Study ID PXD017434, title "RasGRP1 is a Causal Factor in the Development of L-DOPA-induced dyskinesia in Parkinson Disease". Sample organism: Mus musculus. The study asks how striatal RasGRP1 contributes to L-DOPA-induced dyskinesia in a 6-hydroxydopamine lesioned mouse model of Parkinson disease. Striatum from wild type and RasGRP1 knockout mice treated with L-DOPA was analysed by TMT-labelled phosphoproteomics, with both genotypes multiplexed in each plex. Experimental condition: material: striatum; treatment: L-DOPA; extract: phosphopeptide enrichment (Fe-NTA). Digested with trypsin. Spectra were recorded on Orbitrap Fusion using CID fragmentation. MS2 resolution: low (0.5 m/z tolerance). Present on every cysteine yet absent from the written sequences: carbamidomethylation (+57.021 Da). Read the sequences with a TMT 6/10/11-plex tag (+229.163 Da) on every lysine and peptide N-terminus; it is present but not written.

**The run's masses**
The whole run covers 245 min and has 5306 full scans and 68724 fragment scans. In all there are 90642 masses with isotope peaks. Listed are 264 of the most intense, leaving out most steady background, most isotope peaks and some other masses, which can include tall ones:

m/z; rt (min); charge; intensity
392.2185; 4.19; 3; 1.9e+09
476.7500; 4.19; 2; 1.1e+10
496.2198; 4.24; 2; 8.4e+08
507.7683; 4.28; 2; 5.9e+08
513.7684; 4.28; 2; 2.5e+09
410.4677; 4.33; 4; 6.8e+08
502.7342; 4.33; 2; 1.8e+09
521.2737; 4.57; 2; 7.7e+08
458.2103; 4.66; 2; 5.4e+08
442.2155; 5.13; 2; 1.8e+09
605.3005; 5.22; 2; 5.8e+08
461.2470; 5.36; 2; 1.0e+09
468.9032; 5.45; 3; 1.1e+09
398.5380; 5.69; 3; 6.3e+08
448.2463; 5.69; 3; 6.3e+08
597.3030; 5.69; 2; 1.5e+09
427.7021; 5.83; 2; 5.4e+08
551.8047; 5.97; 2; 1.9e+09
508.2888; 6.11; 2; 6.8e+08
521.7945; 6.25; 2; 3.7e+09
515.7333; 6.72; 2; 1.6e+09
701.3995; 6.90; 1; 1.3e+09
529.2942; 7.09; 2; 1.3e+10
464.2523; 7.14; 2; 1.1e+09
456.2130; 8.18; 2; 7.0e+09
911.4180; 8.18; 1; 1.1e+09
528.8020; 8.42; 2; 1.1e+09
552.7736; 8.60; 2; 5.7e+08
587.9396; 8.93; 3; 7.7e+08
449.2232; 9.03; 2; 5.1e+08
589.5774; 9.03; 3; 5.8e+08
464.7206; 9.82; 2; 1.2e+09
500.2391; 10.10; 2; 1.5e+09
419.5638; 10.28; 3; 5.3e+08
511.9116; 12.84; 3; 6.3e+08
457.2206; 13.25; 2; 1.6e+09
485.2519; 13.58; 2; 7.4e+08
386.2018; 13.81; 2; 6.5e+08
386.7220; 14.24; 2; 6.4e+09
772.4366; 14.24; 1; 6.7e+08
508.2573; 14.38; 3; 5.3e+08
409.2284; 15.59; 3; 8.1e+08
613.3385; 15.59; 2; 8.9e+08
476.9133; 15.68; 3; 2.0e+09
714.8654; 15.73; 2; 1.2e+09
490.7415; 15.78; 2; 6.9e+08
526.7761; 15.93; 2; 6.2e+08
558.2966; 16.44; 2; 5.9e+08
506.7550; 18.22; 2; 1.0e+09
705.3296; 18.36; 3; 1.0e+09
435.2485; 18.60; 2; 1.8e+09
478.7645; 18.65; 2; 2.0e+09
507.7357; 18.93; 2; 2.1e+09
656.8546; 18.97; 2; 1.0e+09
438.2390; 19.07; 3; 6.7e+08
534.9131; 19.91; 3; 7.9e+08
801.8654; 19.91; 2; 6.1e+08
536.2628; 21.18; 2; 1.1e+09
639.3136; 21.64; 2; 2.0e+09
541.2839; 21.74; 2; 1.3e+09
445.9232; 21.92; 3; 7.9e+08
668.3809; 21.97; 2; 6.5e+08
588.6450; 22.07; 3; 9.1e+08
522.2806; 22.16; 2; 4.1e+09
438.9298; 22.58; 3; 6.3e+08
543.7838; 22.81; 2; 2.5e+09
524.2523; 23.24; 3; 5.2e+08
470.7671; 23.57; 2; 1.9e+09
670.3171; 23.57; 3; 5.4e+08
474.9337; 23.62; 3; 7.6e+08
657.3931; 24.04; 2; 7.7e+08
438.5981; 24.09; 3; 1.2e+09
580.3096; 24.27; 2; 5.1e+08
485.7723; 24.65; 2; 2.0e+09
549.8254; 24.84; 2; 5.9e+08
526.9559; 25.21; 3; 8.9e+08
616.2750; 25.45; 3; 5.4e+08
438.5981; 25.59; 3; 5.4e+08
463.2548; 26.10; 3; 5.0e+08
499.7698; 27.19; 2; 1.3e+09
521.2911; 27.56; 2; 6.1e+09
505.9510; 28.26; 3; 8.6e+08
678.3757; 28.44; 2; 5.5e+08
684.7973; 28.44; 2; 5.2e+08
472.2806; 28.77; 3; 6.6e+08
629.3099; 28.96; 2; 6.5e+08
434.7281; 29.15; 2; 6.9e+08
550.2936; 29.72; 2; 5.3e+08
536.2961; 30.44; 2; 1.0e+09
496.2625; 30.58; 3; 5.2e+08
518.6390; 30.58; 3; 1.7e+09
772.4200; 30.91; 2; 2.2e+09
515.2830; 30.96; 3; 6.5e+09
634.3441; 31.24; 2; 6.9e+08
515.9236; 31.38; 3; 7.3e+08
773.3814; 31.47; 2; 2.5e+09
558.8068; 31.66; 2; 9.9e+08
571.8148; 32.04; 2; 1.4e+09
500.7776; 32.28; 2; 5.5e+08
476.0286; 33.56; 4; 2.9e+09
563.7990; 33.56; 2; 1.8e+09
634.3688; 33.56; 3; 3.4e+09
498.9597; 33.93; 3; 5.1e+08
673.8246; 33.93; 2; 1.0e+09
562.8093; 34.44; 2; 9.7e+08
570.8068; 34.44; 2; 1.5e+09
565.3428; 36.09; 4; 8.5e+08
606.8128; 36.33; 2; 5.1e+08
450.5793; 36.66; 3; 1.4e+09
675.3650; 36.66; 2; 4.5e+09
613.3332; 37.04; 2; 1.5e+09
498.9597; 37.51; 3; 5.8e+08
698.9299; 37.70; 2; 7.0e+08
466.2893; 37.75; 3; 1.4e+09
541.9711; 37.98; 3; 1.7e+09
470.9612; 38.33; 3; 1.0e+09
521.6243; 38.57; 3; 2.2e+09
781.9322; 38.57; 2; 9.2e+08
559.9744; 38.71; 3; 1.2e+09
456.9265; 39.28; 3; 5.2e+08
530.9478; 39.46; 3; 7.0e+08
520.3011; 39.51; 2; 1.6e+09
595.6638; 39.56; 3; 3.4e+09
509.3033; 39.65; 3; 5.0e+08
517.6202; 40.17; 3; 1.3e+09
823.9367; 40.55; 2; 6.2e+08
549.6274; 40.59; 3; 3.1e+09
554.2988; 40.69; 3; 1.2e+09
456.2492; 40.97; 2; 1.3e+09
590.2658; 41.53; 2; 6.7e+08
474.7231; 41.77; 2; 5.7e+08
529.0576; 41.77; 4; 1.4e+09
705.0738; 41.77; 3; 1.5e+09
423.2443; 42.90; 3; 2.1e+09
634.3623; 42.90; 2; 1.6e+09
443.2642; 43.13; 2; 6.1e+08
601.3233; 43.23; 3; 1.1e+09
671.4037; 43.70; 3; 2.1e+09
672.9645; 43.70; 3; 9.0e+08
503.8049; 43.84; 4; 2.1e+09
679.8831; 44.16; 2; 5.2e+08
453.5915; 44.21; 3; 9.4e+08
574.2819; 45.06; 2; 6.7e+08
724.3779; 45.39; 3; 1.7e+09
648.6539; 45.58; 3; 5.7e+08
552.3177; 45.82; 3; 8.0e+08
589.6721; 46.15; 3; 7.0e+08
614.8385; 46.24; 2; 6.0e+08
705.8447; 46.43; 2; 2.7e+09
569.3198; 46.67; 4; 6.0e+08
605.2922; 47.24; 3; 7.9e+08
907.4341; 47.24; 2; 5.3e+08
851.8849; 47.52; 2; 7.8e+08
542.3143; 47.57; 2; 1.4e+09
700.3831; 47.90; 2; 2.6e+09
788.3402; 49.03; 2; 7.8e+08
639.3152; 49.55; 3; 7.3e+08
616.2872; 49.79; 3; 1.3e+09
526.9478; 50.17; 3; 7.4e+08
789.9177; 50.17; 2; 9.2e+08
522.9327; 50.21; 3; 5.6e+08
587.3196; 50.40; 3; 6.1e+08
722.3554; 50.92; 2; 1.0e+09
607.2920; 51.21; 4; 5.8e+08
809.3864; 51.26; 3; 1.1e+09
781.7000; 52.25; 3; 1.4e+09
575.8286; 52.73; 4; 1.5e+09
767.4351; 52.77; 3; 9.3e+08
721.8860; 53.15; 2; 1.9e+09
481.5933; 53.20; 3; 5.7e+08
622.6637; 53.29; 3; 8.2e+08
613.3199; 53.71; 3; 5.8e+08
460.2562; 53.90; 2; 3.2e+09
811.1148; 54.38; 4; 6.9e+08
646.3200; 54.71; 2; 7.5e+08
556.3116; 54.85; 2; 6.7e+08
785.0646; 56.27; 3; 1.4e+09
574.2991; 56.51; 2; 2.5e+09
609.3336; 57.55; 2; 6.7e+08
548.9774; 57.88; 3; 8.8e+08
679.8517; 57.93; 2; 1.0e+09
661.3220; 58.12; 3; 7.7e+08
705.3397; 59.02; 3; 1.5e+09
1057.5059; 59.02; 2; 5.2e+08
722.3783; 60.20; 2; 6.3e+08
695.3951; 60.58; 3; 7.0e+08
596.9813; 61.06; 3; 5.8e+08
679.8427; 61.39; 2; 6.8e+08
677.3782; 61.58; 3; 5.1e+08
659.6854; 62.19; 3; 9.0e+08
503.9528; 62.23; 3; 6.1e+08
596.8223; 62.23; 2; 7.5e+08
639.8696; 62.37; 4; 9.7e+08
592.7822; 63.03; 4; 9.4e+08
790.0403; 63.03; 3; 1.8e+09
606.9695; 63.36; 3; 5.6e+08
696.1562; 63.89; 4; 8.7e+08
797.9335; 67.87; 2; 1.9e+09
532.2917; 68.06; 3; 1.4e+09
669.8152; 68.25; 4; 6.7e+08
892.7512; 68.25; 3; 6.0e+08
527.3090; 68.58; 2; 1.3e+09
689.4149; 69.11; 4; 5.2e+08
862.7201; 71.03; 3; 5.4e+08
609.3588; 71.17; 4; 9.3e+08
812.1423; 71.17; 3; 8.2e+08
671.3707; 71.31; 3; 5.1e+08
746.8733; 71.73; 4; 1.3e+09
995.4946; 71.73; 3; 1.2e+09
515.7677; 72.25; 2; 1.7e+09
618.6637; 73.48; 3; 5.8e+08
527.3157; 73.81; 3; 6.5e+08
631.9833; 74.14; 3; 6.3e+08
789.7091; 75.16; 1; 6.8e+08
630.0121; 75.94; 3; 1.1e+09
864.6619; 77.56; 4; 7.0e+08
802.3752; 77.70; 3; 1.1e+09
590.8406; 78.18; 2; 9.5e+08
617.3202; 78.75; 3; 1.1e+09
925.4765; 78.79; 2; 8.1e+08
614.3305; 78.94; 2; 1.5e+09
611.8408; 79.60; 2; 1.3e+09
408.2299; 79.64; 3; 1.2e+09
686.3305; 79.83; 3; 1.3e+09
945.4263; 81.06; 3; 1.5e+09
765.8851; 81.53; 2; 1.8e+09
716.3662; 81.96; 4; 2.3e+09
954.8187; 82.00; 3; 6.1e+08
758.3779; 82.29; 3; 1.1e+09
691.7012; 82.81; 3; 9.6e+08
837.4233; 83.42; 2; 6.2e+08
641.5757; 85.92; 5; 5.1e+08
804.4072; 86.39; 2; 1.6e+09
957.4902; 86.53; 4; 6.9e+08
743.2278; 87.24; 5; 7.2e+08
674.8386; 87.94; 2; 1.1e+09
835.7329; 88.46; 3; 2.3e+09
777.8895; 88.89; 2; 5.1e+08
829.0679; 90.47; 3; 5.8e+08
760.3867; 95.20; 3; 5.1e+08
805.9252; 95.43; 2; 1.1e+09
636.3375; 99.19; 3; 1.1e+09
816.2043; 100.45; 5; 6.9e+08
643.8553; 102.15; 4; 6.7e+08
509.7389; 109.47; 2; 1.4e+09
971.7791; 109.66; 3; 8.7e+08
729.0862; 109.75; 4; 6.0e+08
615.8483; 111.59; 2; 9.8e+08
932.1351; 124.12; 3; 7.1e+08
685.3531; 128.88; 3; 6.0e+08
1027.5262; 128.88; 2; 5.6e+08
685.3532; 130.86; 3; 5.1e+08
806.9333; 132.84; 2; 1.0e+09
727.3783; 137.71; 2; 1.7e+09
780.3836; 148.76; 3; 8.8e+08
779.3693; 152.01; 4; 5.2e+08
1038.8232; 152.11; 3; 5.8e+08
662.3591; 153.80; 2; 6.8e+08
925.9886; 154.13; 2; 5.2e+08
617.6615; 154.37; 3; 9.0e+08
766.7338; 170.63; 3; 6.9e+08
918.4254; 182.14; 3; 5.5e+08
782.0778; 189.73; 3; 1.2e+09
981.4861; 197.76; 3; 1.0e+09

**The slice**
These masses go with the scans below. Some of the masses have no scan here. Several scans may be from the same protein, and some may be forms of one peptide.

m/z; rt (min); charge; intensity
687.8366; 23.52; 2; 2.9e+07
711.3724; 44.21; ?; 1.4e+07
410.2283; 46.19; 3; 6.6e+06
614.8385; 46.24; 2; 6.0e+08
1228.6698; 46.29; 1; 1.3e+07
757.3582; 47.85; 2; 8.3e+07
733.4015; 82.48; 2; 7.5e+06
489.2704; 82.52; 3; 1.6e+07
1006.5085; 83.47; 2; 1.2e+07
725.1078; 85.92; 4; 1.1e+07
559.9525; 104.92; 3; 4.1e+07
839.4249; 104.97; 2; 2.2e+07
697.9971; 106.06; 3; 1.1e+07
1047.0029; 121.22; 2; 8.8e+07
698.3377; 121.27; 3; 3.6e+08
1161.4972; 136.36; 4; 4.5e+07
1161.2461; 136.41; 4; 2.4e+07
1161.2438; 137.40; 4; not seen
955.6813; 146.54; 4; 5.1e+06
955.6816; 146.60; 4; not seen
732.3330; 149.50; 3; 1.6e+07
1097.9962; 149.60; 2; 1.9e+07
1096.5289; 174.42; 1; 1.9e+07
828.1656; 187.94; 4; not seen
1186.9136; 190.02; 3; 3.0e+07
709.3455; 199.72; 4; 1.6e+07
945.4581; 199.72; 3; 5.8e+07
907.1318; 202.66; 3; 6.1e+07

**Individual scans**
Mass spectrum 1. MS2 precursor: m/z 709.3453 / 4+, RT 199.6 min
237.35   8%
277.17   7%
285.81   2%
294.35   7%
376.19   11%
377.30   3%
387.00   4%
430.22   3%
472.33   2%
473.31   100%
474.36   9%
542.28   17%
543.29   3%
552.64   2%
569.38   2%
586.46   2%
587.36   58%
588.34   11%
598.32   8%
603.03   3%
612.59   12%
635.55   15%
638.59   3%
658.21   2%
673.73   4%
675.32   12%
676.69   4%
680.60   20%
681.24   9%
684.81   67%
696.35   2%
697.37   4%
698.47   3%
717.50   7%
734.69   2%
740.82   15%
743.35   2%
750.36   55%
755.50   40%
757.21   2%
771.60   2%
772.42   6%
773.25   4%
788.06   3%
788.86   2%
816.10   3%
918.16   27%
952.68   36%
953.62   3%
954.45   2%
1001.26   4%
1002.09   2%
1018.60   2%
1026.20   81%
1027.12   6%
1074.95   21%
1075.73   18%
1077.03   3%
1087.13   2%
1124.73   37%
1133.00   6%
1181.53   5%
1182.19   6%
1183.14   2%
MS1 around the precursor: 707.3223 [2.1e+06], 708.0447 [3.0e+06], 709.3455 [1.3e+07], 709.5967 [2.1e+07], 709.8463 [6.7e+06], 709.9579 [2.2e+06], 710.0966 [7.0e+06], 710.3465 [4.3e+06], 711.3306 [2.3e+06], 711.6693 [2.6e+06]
Explained peaks: 376.19 is y_1; 473.31 is y_2; 237.35 is y_2 2+; 587.36 is y_3; 772.42 is b_5; 1018.60 is b_7; 816.10 is b_12 2+; 918.16 is b_14 2+; 1074.95 is b_16 2+; 1124.73 is b_17 2+; 569.38 is y_3-H2O; 952.68 is b_15-H3PO4 2+; 1026.20 is b_16-H3PO4 2+; 542.28 is a_3; 684.81 is precursor-H3PO4 4+; 377.30 is y_1 iso1; 474.36 is y_2 iso1; 588.34 is y_3 iso1
First choice: NLIDSMDQEAFHGFS[Phospho]FVNPK
Conf.: 99%

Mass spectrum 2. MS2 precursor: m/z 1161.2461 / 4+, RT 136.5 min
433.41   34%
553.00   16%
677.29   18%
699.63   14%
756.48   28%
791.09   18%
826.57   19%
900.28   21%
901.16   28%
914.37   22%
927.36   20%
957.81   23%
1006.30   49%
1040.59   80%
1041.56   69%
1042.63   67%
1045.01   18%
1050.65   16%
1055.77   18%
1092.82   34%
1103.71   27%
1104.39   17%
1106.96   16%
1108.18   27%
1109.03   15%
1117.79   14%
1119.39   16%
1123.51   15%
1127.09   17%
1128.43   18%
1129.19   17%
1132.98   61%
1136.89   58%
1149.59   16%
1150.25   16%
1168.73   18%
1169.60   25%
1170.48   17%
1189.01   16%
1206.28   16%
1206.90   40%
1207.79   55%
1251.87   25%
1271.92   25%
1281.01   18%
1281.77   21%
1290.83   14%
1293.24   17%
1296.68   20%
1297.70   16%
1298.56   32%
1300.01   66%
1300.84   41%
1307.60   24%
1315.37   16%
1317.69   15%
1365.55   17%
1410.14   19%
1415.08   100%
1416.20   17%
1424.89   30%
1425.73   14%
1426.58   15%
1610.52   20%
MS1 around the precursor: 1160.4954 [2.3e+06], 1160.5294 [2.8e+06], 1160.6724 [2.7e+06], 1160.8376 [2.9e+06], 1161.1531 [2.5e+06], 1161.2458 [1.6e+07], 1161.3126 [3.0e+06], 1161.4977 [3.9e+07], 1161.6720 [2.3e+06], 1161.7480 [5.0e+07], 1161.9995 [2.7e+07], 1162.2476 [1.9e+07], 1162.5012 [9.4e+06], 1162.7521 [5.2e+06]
Explained peaks: 433.41 is y_2; 677.29 is y_4; 553.00 is y_8 2+; 1092.82 is y_17 2+; 1149.59 is y_18 2+; 1206.90 is y_20 2+; 826.57 is b_5; 927.36 is b_6; 1040.59 is b_7; 1168.73 is b_8; 1296.68 is b_9; 1424.89 is b_10; 1281.01 is b_22 2+; 1315.37 is y_23-H3PO4 2+; 1271.92 is b_22-H2O 2+; 1136.89 is precursor-H3PO4 4+; 1297.70 is b_9 iso1; 1425.73 is b_10 iso1
First choice: FTGYQTIQQQSSSETEGEGGNTADAS[Phospho]S[Phospho]EEEGDRVEDGK
Conf.: 45%
Competing matches: FTGYQTIQQQSSSETEGEGGNT[Phospho]ADASS[Phospho]EEEGDRVEDGK - 5%; something else - 50%

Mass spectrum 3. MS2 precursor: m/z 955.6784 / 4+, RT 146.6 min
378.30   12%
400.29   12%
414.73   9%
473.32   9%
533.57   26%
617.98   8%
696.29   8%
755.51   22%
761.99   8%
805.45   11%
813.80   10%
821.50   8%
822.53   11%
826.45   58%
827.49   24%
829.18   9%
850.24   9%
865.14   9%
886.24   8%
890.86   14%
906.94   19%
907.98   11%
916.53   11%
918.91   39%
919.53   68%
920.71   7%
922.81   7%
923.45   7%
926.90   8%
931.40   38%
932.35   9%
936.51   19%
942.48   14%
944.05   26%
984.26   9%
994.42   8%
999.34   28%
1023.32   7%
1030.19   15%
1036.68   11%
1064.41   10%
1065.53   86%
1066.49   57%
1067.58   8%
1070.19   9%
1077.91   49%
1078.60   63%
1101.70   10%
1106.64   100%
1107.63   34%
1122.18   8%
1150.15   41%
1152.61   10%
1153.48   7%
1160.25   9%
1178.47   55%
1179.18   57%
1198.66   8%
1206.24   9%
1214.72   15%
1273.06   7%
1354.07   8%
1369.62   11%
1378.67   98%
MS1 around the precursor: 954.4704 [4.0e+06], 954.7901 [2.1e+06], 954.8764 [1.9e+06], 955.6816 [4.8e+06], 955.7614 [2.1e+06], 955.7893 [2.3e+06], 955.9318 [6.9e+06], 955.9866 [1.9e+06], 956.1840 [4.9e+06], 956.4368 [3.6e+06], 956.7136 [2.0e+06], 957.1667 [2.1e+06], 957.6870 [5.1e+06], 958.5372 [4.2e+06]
Explained peaks: 821.50 is y_12 2+; 886.24 is y_13 2+; 936.51 is y_14 2+; 1077.91 is y_17 2+; 1106.64 is y_18 2+; 1150.15 is y_19 2+; 1178.47 is y_20 2+; 919.53 is y_24 3+; 755.51 is b_7; 826.45 is b_8; 923.45 is b_9; 994.42 is b_10; 1065.53 is b_11; 931.40 is precursor-H3PO4 4+; 827.49 is b_8 iso1; 1066.49 is b_11 iso1
First choice: GGPEGGAAPAAPCAAGSGPADTEMEEVFDHGS[Phospho]PGK
Conf.: 90%

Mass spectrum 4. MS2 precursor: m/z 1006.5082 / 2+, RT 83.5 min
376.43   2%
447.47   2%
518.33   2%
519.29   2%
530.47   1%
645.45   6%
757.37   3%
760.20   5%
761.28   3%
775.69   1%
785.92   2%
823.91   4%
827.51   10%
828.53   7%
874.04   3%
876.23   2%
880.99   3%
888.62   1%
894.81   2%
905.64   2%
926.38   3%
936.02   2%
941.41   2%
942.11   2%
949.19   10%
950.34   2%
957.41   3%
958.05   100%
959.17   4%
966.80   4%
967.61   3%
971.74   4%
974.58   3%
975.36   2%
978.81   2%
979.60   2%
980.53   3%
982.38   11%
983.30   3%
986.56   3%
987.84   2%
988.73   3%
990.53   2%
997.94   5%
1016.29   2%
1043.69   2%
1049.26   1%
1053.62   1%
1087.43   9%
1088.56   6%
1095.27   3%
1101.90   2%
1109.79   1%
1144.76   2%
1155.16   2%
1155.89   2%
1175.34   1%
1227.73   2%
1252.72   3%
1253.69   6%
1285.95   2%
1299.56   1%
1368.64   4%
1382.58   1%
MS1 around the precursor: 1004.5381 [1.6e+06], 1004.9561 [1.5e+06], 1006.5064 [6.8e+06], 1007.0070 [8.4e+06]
Explained peaks: 376.43 is y_1; 827.51 is y_6; 971.74 is y_8; 1252.72 is y_11; 645.45 is b_5; 1087.43 is b_11-H3PO4; 1088.56 is b_11-H3PO4 iso1
First choice: GATADDS[Phospho]GGGSPVLAAK
Conf.: 45%
Competing matches: GATADDSGGGS[Phospho]PVLAAK - 40%

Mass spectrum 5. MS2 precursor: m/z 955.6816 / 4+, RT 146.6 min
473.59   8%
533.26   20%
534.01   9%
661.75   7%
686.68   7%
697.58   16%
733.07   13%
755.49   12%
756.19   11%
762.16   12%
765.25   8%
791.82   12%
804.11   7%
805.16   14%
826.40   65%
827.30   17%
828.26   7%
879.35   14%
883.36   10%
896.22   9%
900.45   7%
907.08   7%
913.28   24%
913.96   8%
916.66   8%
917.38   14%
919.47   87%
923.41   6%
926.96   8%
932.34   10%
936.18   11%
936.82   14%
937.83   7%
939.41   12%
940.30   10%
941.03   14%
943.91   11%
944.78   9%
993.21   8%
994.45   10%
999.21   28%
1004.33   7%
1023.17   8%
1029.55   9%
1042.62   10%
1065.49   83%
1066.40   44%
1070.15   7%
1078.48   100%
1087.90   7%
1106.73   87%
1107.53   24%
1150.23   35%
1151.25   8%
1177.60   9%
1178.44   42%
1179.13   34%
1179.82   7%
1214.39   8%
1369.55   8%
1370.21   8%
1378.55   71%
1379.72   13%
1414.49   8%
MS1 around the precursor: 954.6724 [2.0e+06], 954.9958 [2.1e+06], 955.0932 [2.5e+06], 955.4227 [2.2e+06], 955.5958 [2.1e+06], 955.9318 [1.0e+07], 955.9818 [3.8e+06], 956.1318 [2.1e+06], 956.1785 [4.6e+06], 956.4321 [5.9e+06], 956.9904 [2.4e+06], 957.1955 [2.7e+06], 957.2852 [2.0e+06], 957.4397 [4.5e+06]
Same precursor as scan 3 and at about the same time. The peaks in common include scan 3's b_8, b_9, b_10, b_11, y_18 2+, y_19 2+, y_20 2+ and y_24 3+.
Explained peaks: 1106.73 is y_18 2+; 1150.23 is y_19 2+; 1178.44 is y_20 2+; 1214.39 is y_21 2+; 1378.55 is y_24 2+; 919.47 is y_24 3+; 755.49 is b_7; 826.40 is b_8; 923.41 is b_9; 994.45 is b_10; 1065.49 is b_11; 805.16 is b_17 2+; 917.38 is b_20 2+; 697.58 is y_4 or b_14 2+; 827.30 is b_8 iso1; 1066.40 is b_11 iso1
First choice: GGPEGGAAPAAPCAAGSGPADTEMEEVFDHGS[Phospho]PGK
Conf.: 85%
Competing matches: something else - 15%

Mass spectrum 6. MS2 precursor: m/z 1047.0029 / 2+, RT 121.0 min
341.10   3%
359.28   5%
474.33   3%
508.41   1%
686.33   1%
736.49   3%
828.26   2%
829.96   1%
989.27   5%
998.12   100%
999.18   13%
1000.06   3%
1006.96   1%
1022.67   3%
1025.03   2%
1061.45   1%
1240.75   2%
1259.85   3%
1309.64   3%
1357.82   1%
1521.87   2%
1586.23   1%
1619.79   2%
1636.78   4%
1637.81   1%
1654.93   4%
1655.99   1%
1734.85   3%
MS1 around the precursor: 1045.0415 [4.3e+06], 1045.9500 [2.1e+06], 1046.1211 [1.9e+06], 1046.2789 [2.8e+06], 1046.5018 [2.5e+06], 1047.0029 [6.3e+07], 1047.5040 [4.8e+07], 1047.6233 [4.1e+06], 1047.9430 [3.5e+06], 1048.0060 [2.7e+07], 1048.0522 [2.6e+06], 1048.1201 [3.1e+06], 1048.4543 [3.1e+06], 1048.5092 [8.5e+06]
Explained peaks: 359.28 is y_3; 474.33 is y_4; 508.41 is b_2; 736.49 is b_4; 1240.75 is b_6; 1619.79 is b_9; 1734.85 is b_10; 1259.85 is y_9-H3PO4; 1309.64 is b_7-H3PO4; 1521.87 is b_9-H3PO4; 1636.78 is b_10-H3PO4; 998.12 is precursor-H3PO4 2+; 1637.81 is b_10-H3PO4 iso1
First choice: YDLDFKS[Phospho]PDDPSR
Conf.: 99%

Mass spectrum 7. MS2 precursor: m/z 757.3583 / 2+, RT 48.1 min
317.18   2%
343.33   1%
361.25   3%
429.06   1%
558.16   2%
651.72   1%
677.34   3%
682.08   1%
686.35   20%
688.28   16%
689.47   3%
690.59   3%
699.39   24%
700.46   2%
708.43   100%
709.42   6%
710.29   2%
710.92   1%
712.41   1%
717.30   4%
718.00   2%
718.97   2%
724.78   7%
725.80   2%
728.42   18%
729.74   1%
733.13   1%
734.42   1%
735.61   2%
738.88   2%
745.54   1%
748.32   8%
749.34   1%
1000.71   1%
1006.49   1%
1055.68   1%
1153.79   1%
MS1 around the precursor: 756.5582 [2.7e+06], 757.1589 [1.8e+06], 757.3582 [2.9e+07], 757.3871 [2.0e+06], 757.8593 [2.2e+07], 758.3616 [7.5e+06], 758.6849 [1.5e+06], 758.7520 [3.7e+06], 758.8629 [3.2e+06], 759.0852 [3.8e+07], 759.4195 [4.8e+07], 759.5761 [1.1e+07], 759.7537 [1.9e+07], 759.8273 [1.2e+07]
Explained peaks: 361.25 is y_3; 688.28 is y_6; 728.42 is b_5-H3PO4; 708.43 is precursor-H3PO4 2+; 748.32 is precursor-H2O 2+; 689.47 is y_6 iso1
First choice: SIQTS[Phospho]PTEEGR
Conf.: 70%
Competing matches: SIQT[Phospho]SPTEEGR - 20%

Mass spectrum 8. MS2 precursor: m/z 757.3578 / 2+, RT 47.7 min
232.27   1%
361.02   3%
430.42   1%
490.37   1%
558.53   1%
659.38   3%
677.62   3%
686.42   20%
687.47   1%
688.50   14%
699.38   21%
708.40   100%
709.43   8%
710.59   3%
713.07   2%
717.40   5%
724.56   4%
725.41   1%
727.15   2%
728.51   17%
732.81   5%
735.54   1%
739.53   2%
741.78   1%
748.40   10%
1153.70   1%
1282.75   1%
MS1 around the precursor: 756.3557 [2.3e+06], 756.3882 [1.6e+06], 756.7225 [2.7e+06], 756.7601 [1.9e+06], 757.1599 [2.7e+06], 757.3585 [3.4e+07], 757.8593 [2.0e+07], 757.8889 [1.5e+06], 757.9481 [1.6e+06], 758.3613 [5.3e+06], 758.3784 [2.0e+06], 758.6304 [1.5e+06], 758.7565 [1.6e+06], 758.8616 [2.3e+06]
Explained peaks: 232.27 is y_2; 361.02 is y_3; 490.37 is y_4; 688.50 is y_6; 558.53 is b_3; 659.38 is b_4; 1153.70 is b_8; 1282.75 is b_9; 728.51 is b_5-H3PO4; 708.40 is precursor-H3PO4 2+; 748.40 is precursor-H2O 2+
First choice: SIQTS[Phospho]PTEEGR
Conf.: 95%

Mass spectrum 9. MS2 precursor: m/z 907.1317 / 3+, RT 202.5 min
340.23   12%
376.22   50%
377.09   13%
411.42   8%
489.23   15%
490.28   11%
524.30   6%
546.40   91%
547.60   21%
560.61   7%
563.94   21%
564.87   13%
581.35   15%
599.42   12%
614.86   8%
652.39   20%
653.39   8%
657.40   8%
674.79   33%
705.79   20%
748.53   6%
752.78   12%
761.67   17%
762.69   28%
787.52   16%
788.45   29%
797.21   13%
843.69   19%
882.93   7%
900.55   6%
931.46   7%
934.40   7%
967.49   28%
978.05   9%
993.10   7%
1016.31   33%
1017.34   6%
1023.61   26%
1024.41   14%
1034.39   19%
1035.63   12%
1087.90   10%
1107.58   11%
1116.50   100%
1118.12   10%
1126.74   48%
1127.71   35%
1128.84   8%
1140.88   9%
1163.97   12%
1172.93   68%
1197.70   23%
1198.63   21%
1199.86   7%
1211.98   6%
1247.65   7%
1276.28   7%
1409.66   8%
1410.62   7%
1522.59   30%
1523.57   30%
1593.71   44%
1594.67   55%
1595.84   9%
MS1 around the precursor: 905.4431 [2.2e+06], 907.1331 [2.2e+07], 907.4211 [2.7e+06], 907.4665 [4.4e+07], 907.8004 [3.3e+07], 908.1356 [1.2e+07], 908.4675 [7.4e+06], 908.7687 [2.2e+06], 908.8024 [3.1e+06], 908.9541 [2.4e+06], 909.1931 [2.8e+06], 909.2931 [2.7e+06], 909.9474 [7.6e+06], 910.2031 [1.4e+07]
Explained peaks: 376.22 is y_1; 489.23 is y_2; 546.40 is y_3; 787.52 is y_5; 900.55 is y_6; 1126.74 is y_8; 563.94 is y_8 2+; 1197.70 is y_9; 599.42 is y_9 2+; 843.69 is y_13 2+; 1034.39 is b_7; 1409.66 is b_10; 1522.59 is b_11; 761.67 is b_11 2+; 1593.71 is b_12; 1023.61 is b_16 2+; 1087.90 is b_17 2+; 1116.50 is b_18 2+; 1172.93 is b_19 2+; 657.40 is y_4-NH3; 1016.31 is b_7-H2O; 752.78 is b_11-H2O 2+; 748.53 is b_12-H3PO4 2+; 788.45 is b_12-H2O 2+; 797.21 is b_12 2+ or b_13-H3PO4 2+; 377.09 is y_1 iso1; 547.60 is y_3 iso1; 1017.34 is b_7-H2O iso1; 1127.71 is y_8 iso1; 1198.63 is y_9 iso1; 1410.62 is b_10 iso1; 1523.57 is b_11 iso1; 1594.67 is b_12 iso1
First choice: AS[Phospho]TFCGTPDYIAPEILQGLK
Conf.: 55%
Competing matches: AST[Phospho]FCGTPDYIAPEILQGLK - 35%; ASTFCGT[Phospho]PDYIAPEILQGLK - 5%

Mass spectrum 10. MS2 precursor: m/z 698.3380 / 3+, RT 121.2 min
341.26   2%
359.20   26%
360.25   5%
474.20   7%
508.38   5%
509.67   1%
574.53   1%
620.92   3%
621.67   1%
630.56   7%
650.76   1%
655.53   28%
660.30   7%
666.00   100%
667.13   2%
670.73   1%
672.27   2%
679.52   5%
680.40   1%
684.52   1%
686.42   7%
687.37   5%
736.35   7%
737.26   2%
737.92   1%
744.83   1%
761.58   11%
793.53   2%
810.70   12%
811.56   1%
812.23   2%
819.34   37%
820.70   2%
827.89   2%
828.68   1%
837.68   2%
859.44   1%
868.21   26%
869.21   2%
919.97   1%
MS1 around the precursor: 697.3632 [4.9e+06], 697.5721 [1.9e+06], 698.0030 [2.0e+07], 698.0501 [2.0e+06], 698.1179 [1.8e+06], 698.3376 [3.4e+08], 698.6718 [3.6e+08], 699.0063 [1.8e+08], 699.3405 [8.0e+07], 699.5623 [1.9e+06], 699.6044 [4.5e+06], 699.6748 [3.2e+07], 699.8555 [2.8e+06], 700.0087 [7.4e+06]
The same neutral mass as scan 6, in a different charge state and at about the same time. Recurring here: scan 6's b_2, b_4, y_3 and y_4.
Explained peaks: 359.20 is y_3; 474.20 is y_4; 686.42 is y_6; 679.52 is y_9 2+; 793.53 is y_11 2+; 508.38 is b_2; 736.35 is b_4; 620.92 is b_6 2+; 810.70 is b_9 2+; 868.21 is b_10 2+; 341.26 is y_3-H2O; 630.56 is y_9-H3PO4 2+; 655.53 is b_7-H3PO4 2+; 761.58 is b_9-H3PO4 2+; 819.34 is b_10-H3PO4 2+; 666.00 is precursor-H3PO4 3+; 360.25 is y_3 iso1; 737.26 is b_4 iso1
First choice: YDLDFKS[Phospho]PDDPSR
Conf.: 99%

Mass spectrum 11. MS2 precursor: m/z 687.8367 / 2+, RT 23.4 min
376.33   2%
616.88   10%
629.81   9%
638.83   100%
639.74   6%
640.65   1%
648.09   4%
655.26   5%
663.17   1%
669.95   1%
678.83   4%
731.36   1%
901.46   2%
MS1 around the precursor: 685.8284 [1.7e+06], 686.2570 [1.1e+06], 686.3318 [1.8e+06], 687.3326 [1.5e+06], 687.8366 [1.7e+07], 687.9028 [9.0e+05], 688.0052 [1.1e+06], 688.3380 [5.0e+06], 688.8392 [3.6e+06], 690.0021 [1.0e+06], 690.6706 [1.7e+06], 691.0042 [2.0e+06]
Explained peaks: 376.33 is y_1; 731.36 is b_7; 901.46 is b_9-H3PO4; 638.83 is precursor-H3PO4 2+; 678.83 is precursor-H2O 2+
First choice: GGGGSGETS[Phospho]K
Conf.: 40%
Competing matches: GGGGSGET[Phospho]SK - 20%; something else - 40%

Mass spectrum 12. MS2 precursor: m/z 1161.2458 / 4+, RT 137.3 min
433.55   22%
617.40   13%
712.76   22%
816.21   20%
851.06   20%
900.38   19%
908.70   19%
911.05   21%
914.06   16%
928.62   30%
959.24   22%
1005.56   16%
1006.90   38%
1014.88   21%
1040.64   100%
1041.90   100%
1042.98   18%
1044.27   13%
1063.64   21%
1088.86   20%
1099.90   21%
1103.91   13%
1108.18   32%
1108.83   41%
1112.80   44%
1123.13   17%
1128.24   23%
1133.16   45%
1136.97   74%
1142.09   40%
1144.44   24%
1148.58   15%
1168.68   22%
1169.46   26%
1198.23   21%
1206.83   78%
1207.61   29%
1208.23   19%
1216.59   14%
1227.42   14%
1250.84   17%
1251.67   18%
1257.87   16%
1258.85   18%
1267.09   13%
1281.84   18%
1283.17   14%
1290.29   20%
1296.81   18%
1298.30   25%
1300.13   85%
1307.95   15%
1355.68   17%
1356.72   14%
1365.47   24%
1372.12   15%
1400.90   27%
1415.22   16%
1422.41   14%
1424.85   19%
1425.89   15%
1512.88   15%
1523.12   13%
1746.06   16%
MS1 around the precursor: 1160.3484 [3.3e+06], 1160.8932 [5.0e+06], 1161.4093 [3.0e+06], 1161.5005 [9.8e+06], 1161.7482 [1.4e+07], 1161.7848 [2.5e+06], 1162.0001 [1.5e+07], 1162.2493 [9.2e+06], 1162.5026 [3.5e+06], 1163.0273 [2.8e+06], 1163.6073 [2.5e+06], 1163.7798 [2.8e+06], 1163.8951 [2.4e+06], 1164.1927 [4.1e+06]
Explained peaks: 433.55 is y_2; 617.40 is y_9 2+; 1041.90 is y_16 2+; 1206.83 is y_20 2+; 1040.64 is b_7; 1168.68 is b_8; 1296.81 is b_9; 1424.85 is b_10; 1216.59 is y_9-NH3; 1250.84 is y_22-H3PO4 2+; 1136.97 is precursor-H3PO4 4+; 1425.89 is b_10 iso1
First choice: FTGYQTIQQQSSSETEGEGGNTADAS[Phospho]S[Phospho]EEEGDRVEDGK
Conf.: 25%
Competing matches: FTGYQTIQQQSSSETEGEGGNT[Phospho]ADASS[Phospho]EEEGDRVEDGK - 10%; FTGYQTIQQQSS[Phospho]SETEGEGGNTADASS[Phospho]EEEGDRVEDGK - 5%; FTGYQTIQQQSSSETEGEGGNT[Phospho]ADAS[Phospho]SEEEGDRVEDGK - 5%; something else - 55%

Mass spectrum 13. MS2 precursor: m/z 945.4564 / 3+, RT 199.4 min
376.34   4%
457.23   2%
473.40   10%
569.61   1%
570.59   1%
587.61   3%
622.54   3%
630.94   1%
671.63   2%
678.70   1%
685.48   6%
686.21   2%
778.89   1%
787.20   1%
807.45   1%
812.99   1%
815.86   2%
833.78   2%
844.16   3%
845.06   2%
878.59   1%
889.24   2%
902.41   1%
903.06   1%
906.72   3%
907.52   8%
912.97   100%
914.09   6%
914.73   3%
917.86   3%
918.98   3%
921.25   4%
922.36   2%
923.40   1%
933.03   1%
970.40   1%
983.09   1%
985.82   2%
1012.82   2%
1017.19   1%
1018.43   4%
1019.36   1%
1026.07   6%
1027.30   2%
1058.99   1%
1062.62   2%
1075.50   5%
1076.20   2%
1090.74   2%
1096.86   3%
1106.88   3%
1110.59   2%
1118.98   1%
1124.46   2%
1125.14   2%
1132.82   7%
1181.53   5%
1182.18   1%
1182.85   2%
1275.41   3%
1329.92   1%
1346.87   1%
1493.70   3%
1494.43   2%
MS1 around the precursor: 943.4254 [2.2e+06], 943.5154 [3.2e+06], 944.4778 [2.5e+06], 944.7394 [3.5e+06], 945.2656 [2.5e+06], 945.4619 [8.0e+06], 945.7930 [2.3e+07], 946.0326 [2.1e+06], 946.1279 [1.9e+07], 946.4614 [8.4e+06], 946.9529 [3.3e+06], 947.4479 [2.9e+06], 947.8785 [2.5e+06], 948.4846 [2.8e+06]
The same neutral mass as scan 1, at another charge and at about the same time. Shared peaks include that scan's b_7, b_12 2+, y_1, y_2 and y_3.
Explained peaks: 376.34 is y_1; 473.40 is y_2; 587.61 is y_3; 671.63 is y_9 2+; 685.48 is b_4; 1018.43 is b_7; 1493.70 is b_11; 815.86 is b_12 2+; 622.54 is y_9-H3PO4 2+; 1026.07 is b_16-H3PO4 2+; 1132.82 is b_18-H3PO4 2+; 912.97 is precursor-H3PO4 3+; 1019.36 is b_7 iso1
First choice: NLIDSMDQEAFHGFS[Phospho]FVNPK
Conf.: 99%

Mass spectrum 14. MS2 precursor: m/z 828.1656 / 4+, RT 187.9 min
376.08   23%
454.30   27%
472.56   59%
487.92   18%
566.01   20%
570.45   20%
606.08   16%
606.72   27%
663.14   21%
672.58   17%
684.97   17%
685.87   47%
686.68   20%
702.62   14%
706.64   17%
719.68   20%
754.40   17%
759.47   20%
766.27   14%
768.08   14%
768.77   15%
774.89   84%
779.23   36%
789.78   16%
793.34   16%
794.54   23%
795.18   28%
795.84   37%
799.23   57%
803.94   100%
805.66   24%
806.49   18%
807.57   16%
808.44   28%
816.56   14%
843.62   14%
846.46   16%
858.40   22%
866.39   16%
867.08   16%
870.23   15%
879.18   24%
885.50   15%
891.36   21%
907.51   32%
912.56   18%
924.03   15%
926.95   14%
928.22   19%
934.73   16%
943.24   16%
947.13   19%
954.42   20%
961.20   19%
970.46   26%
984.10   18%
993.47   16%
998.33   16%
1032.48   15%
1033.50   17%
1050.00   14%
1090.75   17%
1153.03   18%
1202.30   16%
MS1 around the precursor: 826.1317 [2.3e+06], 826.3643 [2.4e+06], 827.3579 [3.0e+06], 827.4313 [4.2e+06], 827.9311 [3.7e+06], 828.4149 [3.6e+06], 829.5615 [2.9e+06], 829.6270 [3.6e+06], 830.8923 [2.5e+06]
Explained peaks: 376.08 is y_1; 702.62 is y_4; 759.47 is y_5; 846.46 is y_6; 472.56 is y_7 2+; 891.36 is y_15 2+; 970.46 is y_17 2+; 1202.30 is y_22 2+; 794.54 is b_6; 907.51 is b_7; 685.87 is b_12 2+; 793.34 is b_15 2+; 993.47 is b_19 2+; 1050.00 is b_20 2+; 1033.50 is b_9-H3PO4; 803.94 is precursor-H3PO4 4+
First choice: APPEGLLGS[Phospho]PAAASGESALLTS[Phospho]PSGPQTK
Conf.: 80%
Competing matches: APPEGLLGS[Phospho]PAAASGESALLT[Phospho]SPSGPQTK - 10%

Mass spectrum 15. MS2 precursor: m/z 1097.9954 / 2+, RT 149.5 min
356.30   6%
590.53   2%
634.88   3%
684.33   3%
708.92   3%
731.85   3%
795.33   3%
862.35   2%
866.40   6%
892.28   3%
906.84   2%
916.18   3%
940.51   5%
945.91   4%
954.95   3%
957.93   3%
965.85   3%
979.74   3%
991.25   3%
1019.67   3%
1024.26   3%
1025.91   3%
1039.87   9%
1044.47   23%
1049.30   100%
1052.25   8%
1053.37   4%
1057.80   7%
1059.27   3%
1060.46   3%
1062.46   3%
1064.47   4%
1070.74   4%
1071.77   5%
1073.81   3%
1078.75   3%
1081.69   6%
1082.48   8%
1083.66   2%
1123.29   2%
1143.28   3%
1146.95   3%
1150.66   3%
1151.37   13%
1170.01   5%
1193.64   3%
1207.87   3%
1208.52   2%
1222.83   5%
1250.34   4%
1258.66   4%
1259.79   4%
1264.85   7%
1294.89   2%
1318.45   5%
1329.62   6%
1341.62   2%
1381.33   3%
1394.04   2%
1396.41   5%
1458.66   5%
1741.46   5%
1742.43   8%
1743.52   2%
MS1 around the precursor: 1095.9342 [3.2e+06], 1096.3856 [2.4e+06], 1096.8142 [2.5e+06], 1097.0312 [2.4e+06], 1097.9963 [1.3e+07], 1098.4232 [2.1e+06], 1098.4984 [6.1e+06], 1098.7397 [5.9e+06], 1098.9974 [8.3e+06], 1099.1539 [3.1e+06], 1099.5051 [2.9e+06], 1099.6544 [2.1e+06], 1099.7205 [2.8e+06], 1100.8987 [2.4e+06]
Explained peaks: 1044.47 is y_9; 1329.62 is y_11; 954.95 is y_16 2+; 866.40 is b_6; 1052.25 is b_7; 1151.37 is b_8; 356.30 is b_2-H3PO4; 1150.66 is b_9-H3PO4; 1049.30 is precursor-H3PO4 2+
First choice: GS[Phospho]PGEEWVPEVEEASQR
Conf.: 99%

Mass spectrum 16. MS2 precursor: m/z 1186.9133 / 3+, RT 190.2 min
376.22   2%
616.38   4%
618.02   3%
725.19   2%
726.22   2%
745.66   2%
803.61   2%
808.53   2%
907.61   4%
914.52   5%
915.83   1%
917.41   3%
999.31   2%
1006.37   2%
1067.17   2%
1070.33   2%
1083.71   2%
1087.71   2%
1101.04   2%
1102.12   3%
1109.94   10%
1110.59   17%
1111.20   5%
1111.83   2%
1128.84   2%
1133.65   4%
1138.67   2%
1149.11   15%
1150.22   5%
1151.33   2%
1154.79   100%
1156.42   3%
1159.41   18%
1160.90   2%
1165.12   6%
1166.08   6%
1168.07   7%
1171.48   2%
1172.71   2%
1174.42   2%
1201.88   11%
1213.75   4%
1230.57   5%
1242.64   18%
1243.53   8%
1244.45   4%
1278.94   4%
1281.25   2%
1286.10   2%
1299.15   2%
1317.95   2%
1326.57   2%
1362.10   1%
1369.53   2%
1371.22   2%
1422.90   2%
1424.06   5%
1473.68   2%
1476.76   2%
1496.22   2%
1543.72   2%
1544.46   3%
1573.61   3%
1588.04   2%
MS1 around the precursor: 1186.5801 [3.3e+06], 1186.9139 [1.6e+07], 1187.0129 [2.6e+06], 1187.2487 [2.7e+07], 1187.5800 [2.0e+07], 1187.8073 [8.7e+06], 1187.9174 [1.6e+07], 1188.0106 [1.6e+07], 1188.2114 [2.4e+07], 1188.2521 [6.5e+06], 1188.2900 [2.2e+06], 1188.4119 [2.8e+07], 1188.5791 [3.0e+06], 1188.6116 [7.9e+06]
Explained peaks: 1133.65 is y_7; 1230.57 is y_8; 1159.41 is y_15 2+; 616.38 is b_4; 1242.64 is b_9; 1165.12 is b_16 2+; 907.61 is y_6-H3PO4; 1543.72 is b_23-H3PO4 2+; 1110.59 is y_14 2+ or b_8-NH3; 1243.53 is b_9 iso1
First choice: SPSDYSNFDPEFLNEKPQLS[Phospho]FSDK
Conf.: 80%
Competing matches: SPSDYSNFDPEFLNEKPQLSFS[Phospho]DK - 15%

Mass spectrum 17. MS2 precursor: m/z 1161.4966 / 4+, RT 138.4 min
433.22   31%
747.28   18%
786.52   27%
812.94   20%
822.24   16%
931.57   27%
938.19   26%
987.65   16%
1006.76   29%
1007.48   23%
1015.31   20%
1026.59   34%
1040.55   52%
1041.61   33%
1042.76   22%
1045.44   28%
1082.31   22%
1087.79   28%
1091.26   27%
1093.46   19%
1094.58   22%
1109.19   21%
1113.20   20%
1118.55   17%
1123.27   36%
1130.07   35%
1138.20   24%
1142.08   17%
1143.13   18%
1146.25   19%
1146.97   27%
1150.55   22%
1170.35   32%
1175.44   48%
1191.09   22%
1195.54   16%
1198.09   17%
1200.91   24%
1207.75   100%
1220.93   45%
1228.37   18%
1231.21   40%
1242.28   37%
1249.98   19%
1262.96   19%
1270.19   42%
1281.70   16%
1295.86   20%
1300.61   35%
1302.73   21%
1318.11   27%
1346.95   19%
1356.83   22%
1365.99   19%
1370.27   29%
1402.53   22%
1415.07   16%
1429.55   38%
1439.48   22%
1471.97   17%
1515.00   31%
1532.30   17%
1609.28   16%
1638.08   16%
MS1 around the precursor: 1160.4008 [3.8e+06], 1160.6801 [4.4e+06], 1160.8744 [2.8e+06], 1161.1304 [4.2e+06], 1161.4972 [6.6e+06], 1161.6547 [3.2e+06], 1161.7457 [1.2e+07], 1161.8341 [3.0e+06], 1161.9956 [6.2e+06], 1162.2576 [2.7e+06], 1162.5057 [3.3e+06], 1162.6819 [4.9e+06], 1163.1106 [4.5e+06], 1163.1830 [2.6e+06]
Explained peaks: none
First choice: no confident match

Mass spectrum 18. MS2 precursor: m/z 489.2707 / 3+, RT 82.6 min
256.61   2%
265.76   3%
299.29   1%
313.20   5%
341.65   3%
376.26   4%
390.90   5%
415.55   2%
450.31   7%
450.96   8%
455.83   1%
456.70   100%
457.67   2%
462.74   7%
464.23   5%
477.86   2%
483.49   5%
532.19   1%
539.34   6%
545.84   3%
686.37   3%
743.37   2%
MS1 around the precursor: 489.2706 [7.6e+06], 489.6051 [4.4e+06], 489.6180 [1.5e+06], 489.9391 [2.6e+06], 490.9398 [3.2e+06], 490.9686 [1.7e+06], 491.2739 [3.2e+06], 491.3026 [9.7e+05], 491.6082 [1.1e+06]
Explained peaks: 376.26 is y_1; 539.34 is y_2; 686.37 is y_3; 743.37 is y_4; 390.90 is b_5 2+; 464.23 is b_6 2+; 545.84 is b_7 2+; 256.61 is b_3-H3PO4 2+; 313.20 is b_4-H3PO4 2+; 341.65 is b_5-H3PO4 2+; 456.70 is precursor-H3PO4 3+; 483.49 is precursor-H2O 3+
First choice: RGS[Phospho]LGFYK
Conf.: 99%

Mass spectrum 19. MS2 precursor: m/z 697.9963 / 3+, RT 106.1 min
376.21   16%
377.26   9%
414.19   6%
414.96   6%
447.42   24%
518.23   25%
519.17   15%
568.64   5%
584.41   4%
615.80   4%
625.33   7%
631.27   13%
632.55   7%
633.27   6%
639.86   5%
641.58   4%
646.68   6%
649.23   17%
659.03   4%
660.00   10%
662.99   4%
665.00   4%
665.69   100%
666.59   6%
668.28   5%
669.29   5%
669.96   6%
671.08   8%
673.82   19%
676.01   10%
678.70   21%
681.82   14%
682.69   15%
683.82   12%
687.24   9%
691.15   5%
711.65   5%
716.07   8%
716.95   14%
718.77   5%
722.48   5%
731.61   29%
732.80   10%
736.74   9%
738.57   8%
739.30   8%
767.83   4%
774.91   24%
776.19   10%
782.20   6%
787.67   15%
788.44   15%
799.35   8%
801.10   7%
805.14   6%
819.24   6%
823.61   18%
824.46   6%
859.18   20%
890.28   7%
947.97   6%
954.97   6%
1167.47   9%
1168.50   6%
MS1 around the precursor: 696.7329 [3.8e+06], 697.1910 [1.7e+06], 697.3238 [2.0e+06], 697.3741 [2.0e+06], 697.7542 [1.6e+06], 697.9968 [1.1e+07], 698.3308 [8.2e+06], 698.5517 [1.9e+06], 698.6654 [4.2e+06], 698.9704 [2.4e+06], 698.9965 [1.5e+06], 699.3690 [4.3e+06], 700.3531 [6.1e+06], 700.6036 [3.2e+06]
Explained peaks: 376.21 is y_1; 447.42 is y_2; 518.23 is y_3; 631.27 is y_4; 681.82 is b_12 2+; 731.61 is b_13 2+; 787.67 is b_14 2+; 823.61 is b_15 2+; 1167.47 is b_11-H3PO4; 584.41 is b_11-H3PO4 2+; 682.69 is b_13-H3PO4 2+; 739.30 is b_14-H3PO4 2+; 665.69 is precursor-H3PO4 3+; 1168.50 is b_11-H3PO4 iso1
First choice: GATADDS[Phospho]GGGS[Phospho]PVLAAK
Conf.: 75%
Competing matches: GAT[Phospho]ADDSGGGS[Phospho]PVLAAK - 15%; GAT[Phospho]ADDS[Phospho]GGGSPVLAAK - 5%

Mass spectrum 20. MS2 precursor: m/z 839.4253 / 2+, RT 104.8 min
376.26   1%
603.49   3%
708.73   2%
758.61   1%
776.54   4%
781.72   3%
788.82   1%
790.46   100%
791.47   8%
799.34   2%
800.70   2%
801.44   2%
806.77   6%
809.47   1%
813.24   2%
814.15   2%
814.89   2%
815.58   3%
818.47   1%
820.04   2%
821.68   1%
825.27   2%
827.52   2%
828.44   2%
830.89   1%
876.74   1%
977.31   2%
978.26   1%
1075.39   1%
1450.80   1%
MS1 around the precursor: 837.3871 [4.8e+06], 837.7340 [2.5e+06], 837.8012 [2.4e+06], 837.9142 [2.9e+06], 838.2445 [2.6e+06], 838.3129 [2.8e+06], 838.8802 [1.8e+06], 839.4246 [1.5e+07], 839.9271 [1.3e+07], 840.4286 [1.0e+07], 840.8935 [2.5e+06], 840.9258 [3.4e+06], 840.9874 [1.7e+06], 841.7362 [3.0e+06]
Explained peaks: 603.49 is y_3; 977.31 is b_6-H3PO4; 790.46 is precursor-H3PO4 2+; 978.26 is b_6-H3PO4 iso1
First choice: RFS[Phospho]MEDLNK
Conf.: 95%

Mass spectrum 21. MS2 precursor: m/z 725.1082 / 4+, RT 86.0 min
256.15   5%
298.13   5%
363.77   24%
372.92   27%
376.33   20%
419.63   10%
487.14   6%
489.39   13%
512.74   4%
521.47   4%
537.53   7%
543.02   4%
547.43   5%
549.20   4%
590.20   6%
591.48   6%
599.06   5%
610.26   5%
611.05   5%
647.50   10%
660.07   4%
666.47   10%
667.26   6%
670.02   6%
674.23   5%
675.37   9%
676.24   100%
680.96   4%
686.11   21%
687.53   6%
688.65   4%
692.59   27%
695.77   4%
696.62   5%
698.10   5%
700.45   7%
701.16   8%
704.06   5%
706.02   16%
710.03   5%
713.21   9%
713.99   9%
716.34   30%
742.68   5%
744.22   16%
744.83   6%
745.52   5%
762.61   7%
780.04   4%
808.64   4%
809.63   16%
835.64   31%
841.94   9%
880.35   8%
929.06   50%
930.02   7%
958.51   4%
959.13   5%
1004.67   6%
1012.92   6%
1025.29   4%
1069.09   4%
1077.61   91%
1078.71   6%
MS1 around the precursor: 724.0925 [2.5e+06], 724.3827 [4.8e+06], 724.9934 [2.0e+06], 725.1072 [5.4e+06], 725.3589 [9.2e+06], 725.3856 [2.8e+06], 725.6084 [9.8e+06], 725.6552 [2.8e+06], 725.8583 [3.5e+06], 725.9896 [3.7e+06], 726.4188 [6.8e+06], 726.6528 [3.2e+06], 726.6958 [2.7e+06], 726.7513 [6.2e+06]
Explained peaks: 376.33 is y_1; 489.39 is y_2; 647.50 is y_4; 744.22 is y_5; 372.92 is y_5 2+; 762.61 is y_13 2+; 809.63 is b_13 2+; 929.06 is b_16 2+; 1077.61 is b_19 2+; 880.35 is b_16-H3PO4 2+
First choice: TGS[Phospho]QEGTSMEGSRPAAPAEPGTLK
Conf.: 30%
Competing matches: TGSQEGTS[Phospho]MEGSRPAAPAEPGTLK - 25%; TGSQEGT[Phospho]SMEGSRPAAPAEPGTLK - 20%; T[Phospho]GSQEGTSMEGSRPAAPAEPGTLK - 20%

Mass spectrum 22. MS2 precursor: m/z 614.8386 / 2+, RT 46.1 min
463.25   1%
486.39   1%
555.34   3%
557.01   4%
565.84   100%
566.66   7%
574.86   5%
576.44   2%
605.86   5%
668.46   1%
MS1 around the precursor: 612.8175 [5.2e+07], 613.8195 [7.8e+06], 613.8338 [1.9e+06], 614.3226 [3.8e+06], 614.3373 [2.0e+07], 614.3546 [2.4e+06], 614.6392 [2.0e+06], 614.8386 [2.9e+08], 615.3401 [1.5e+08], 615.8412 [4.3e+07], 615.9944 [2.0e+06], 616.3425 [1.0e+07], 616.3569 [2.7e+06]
Explained peaks: 576.44 is y_3; 555.34 is b_4-H3PO4; 668.46 is b_5-H3PO4; 565.84 is precursor-H3PO4 2+; 605.86 is precursor-H2O 2+
First choice: AS[Phospho]NAISK
Conf.: 90%

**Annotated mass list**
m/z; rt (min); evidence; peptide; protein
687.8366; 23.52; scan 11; GGGGSGETS[Phospho]K (only a guess); Fmn2, if the peptide is right
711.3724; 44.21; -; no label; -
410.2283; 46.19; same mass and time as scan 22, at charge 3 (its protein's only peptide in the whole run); AS[Phospho]NAISK; Gsdma2 (rests on one peptide)
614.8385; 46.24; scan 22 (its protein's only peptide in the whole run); AS[Phospho]NAISK; Gsdma2 (rests on one peptide)
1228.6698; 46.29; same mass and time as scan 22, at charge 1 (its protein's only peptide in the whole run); AS[Phospho]NAISK; Gsdma2 (rests on one peptide)
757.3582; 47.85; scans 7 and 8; SIQTS[Phospho]PTEEGR; Fmn2
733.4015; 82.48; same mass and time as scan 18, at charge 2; RGS[Phospho]LGFYK; Sptbn2
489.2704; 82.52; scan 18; RGS[Phospho]LGFYK; Sptbn2
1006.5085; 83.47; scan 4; GATADDS[Phospho]GGGSPVLAAK (site uncertain); Fmn2
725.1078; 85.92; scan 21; TGS[Phospho]QEGTSMEGSRPAAPAEPGTLK (site uncertain); Hid1
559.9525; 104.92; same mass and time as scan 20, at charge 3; RFS[Phospho]MEDLNK; Cdk18
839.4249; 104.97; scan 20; RFS[Phospho]MEDLNK; Cdk18
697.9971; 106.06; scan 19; GATADDS[Phospho]GGGS[Phospho]PVLAAK (site uncertain); Fmn2
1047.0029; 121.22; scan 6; YDLDFKS[Phospho]PDDPSR; Eno1
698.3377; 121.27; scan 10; YDLDFKS[Phospho]PDDPSR; Eno1
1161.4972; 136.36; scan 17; no label; -
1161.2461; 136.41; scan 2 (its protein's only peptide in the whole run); FTGYQTIQQQSSSETEGEGGNTADAS[Phospho]S[Phospho]EEEGDRVEDGK (only a guess); Hdgfl3, if the peptide is right (rests on one peptide)
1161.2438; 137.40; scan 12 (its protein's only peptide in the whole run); FTGYQTIQQQSSSETEGEGGNTADAS[Phospho]S[Phospho]EEEGDRVEDGK (only a guess); Hdgfl3, if the peptide is right (rests on one peptide)
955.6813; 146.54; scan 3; GGPEGGAAPAAPCAAGSGPADTEMEEVFDHGS[Phospho]PGK; Smarca5
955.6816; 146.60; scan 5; GGPEGGAAPAAPCAAGSGPADTEMEEVFDHGS[Phospho]PGK; Smarca5
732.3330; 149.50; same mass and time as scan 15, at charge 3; GS[Phospho]PGEEWVPEVEEASQR; Fmn2
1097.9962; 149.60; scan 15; GS[Phospho]PGEEWVPEVEEASQR; Fmn2
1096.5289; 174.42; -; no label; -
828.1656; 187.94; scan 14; APPEGLLGS[Phospho]PAAASGESALLTS[Phospho]PSGPQTK (site uncertain); Fmn2
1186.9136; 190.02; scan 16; SPSDYSNFDPEFLNEKPQLS[Phospho]FSDK (site uncertain); Prkcd
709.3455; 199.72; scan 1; NLIDSMDQEAFHGFS[Phospho]FVNPK; Prkcd
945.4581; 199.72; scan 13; NLIDSMDQEAFHGFS[Phospho]FVNPK; Prkcd
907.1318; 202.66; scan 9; AS[Phospho]TFCGTPDYIAPEILQGLK (site uncertain); Prkcd

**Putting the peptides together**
- Scans 1, 9, 13 and 16: 3 peptides of Protein kinase C delta type (Prkcd, P28867). These scans cover residues 503-522 and 624-667 of its 674 residues.
- Scans 4, 7, 8, 14, 15 and 19: 4 peptides of Formin-2 (Fmn2, Q9JL04). These scans cover residues 338-354, 483-499, 720-730 and 739-767 of its 1578 residues. Scan 11 may belong here too.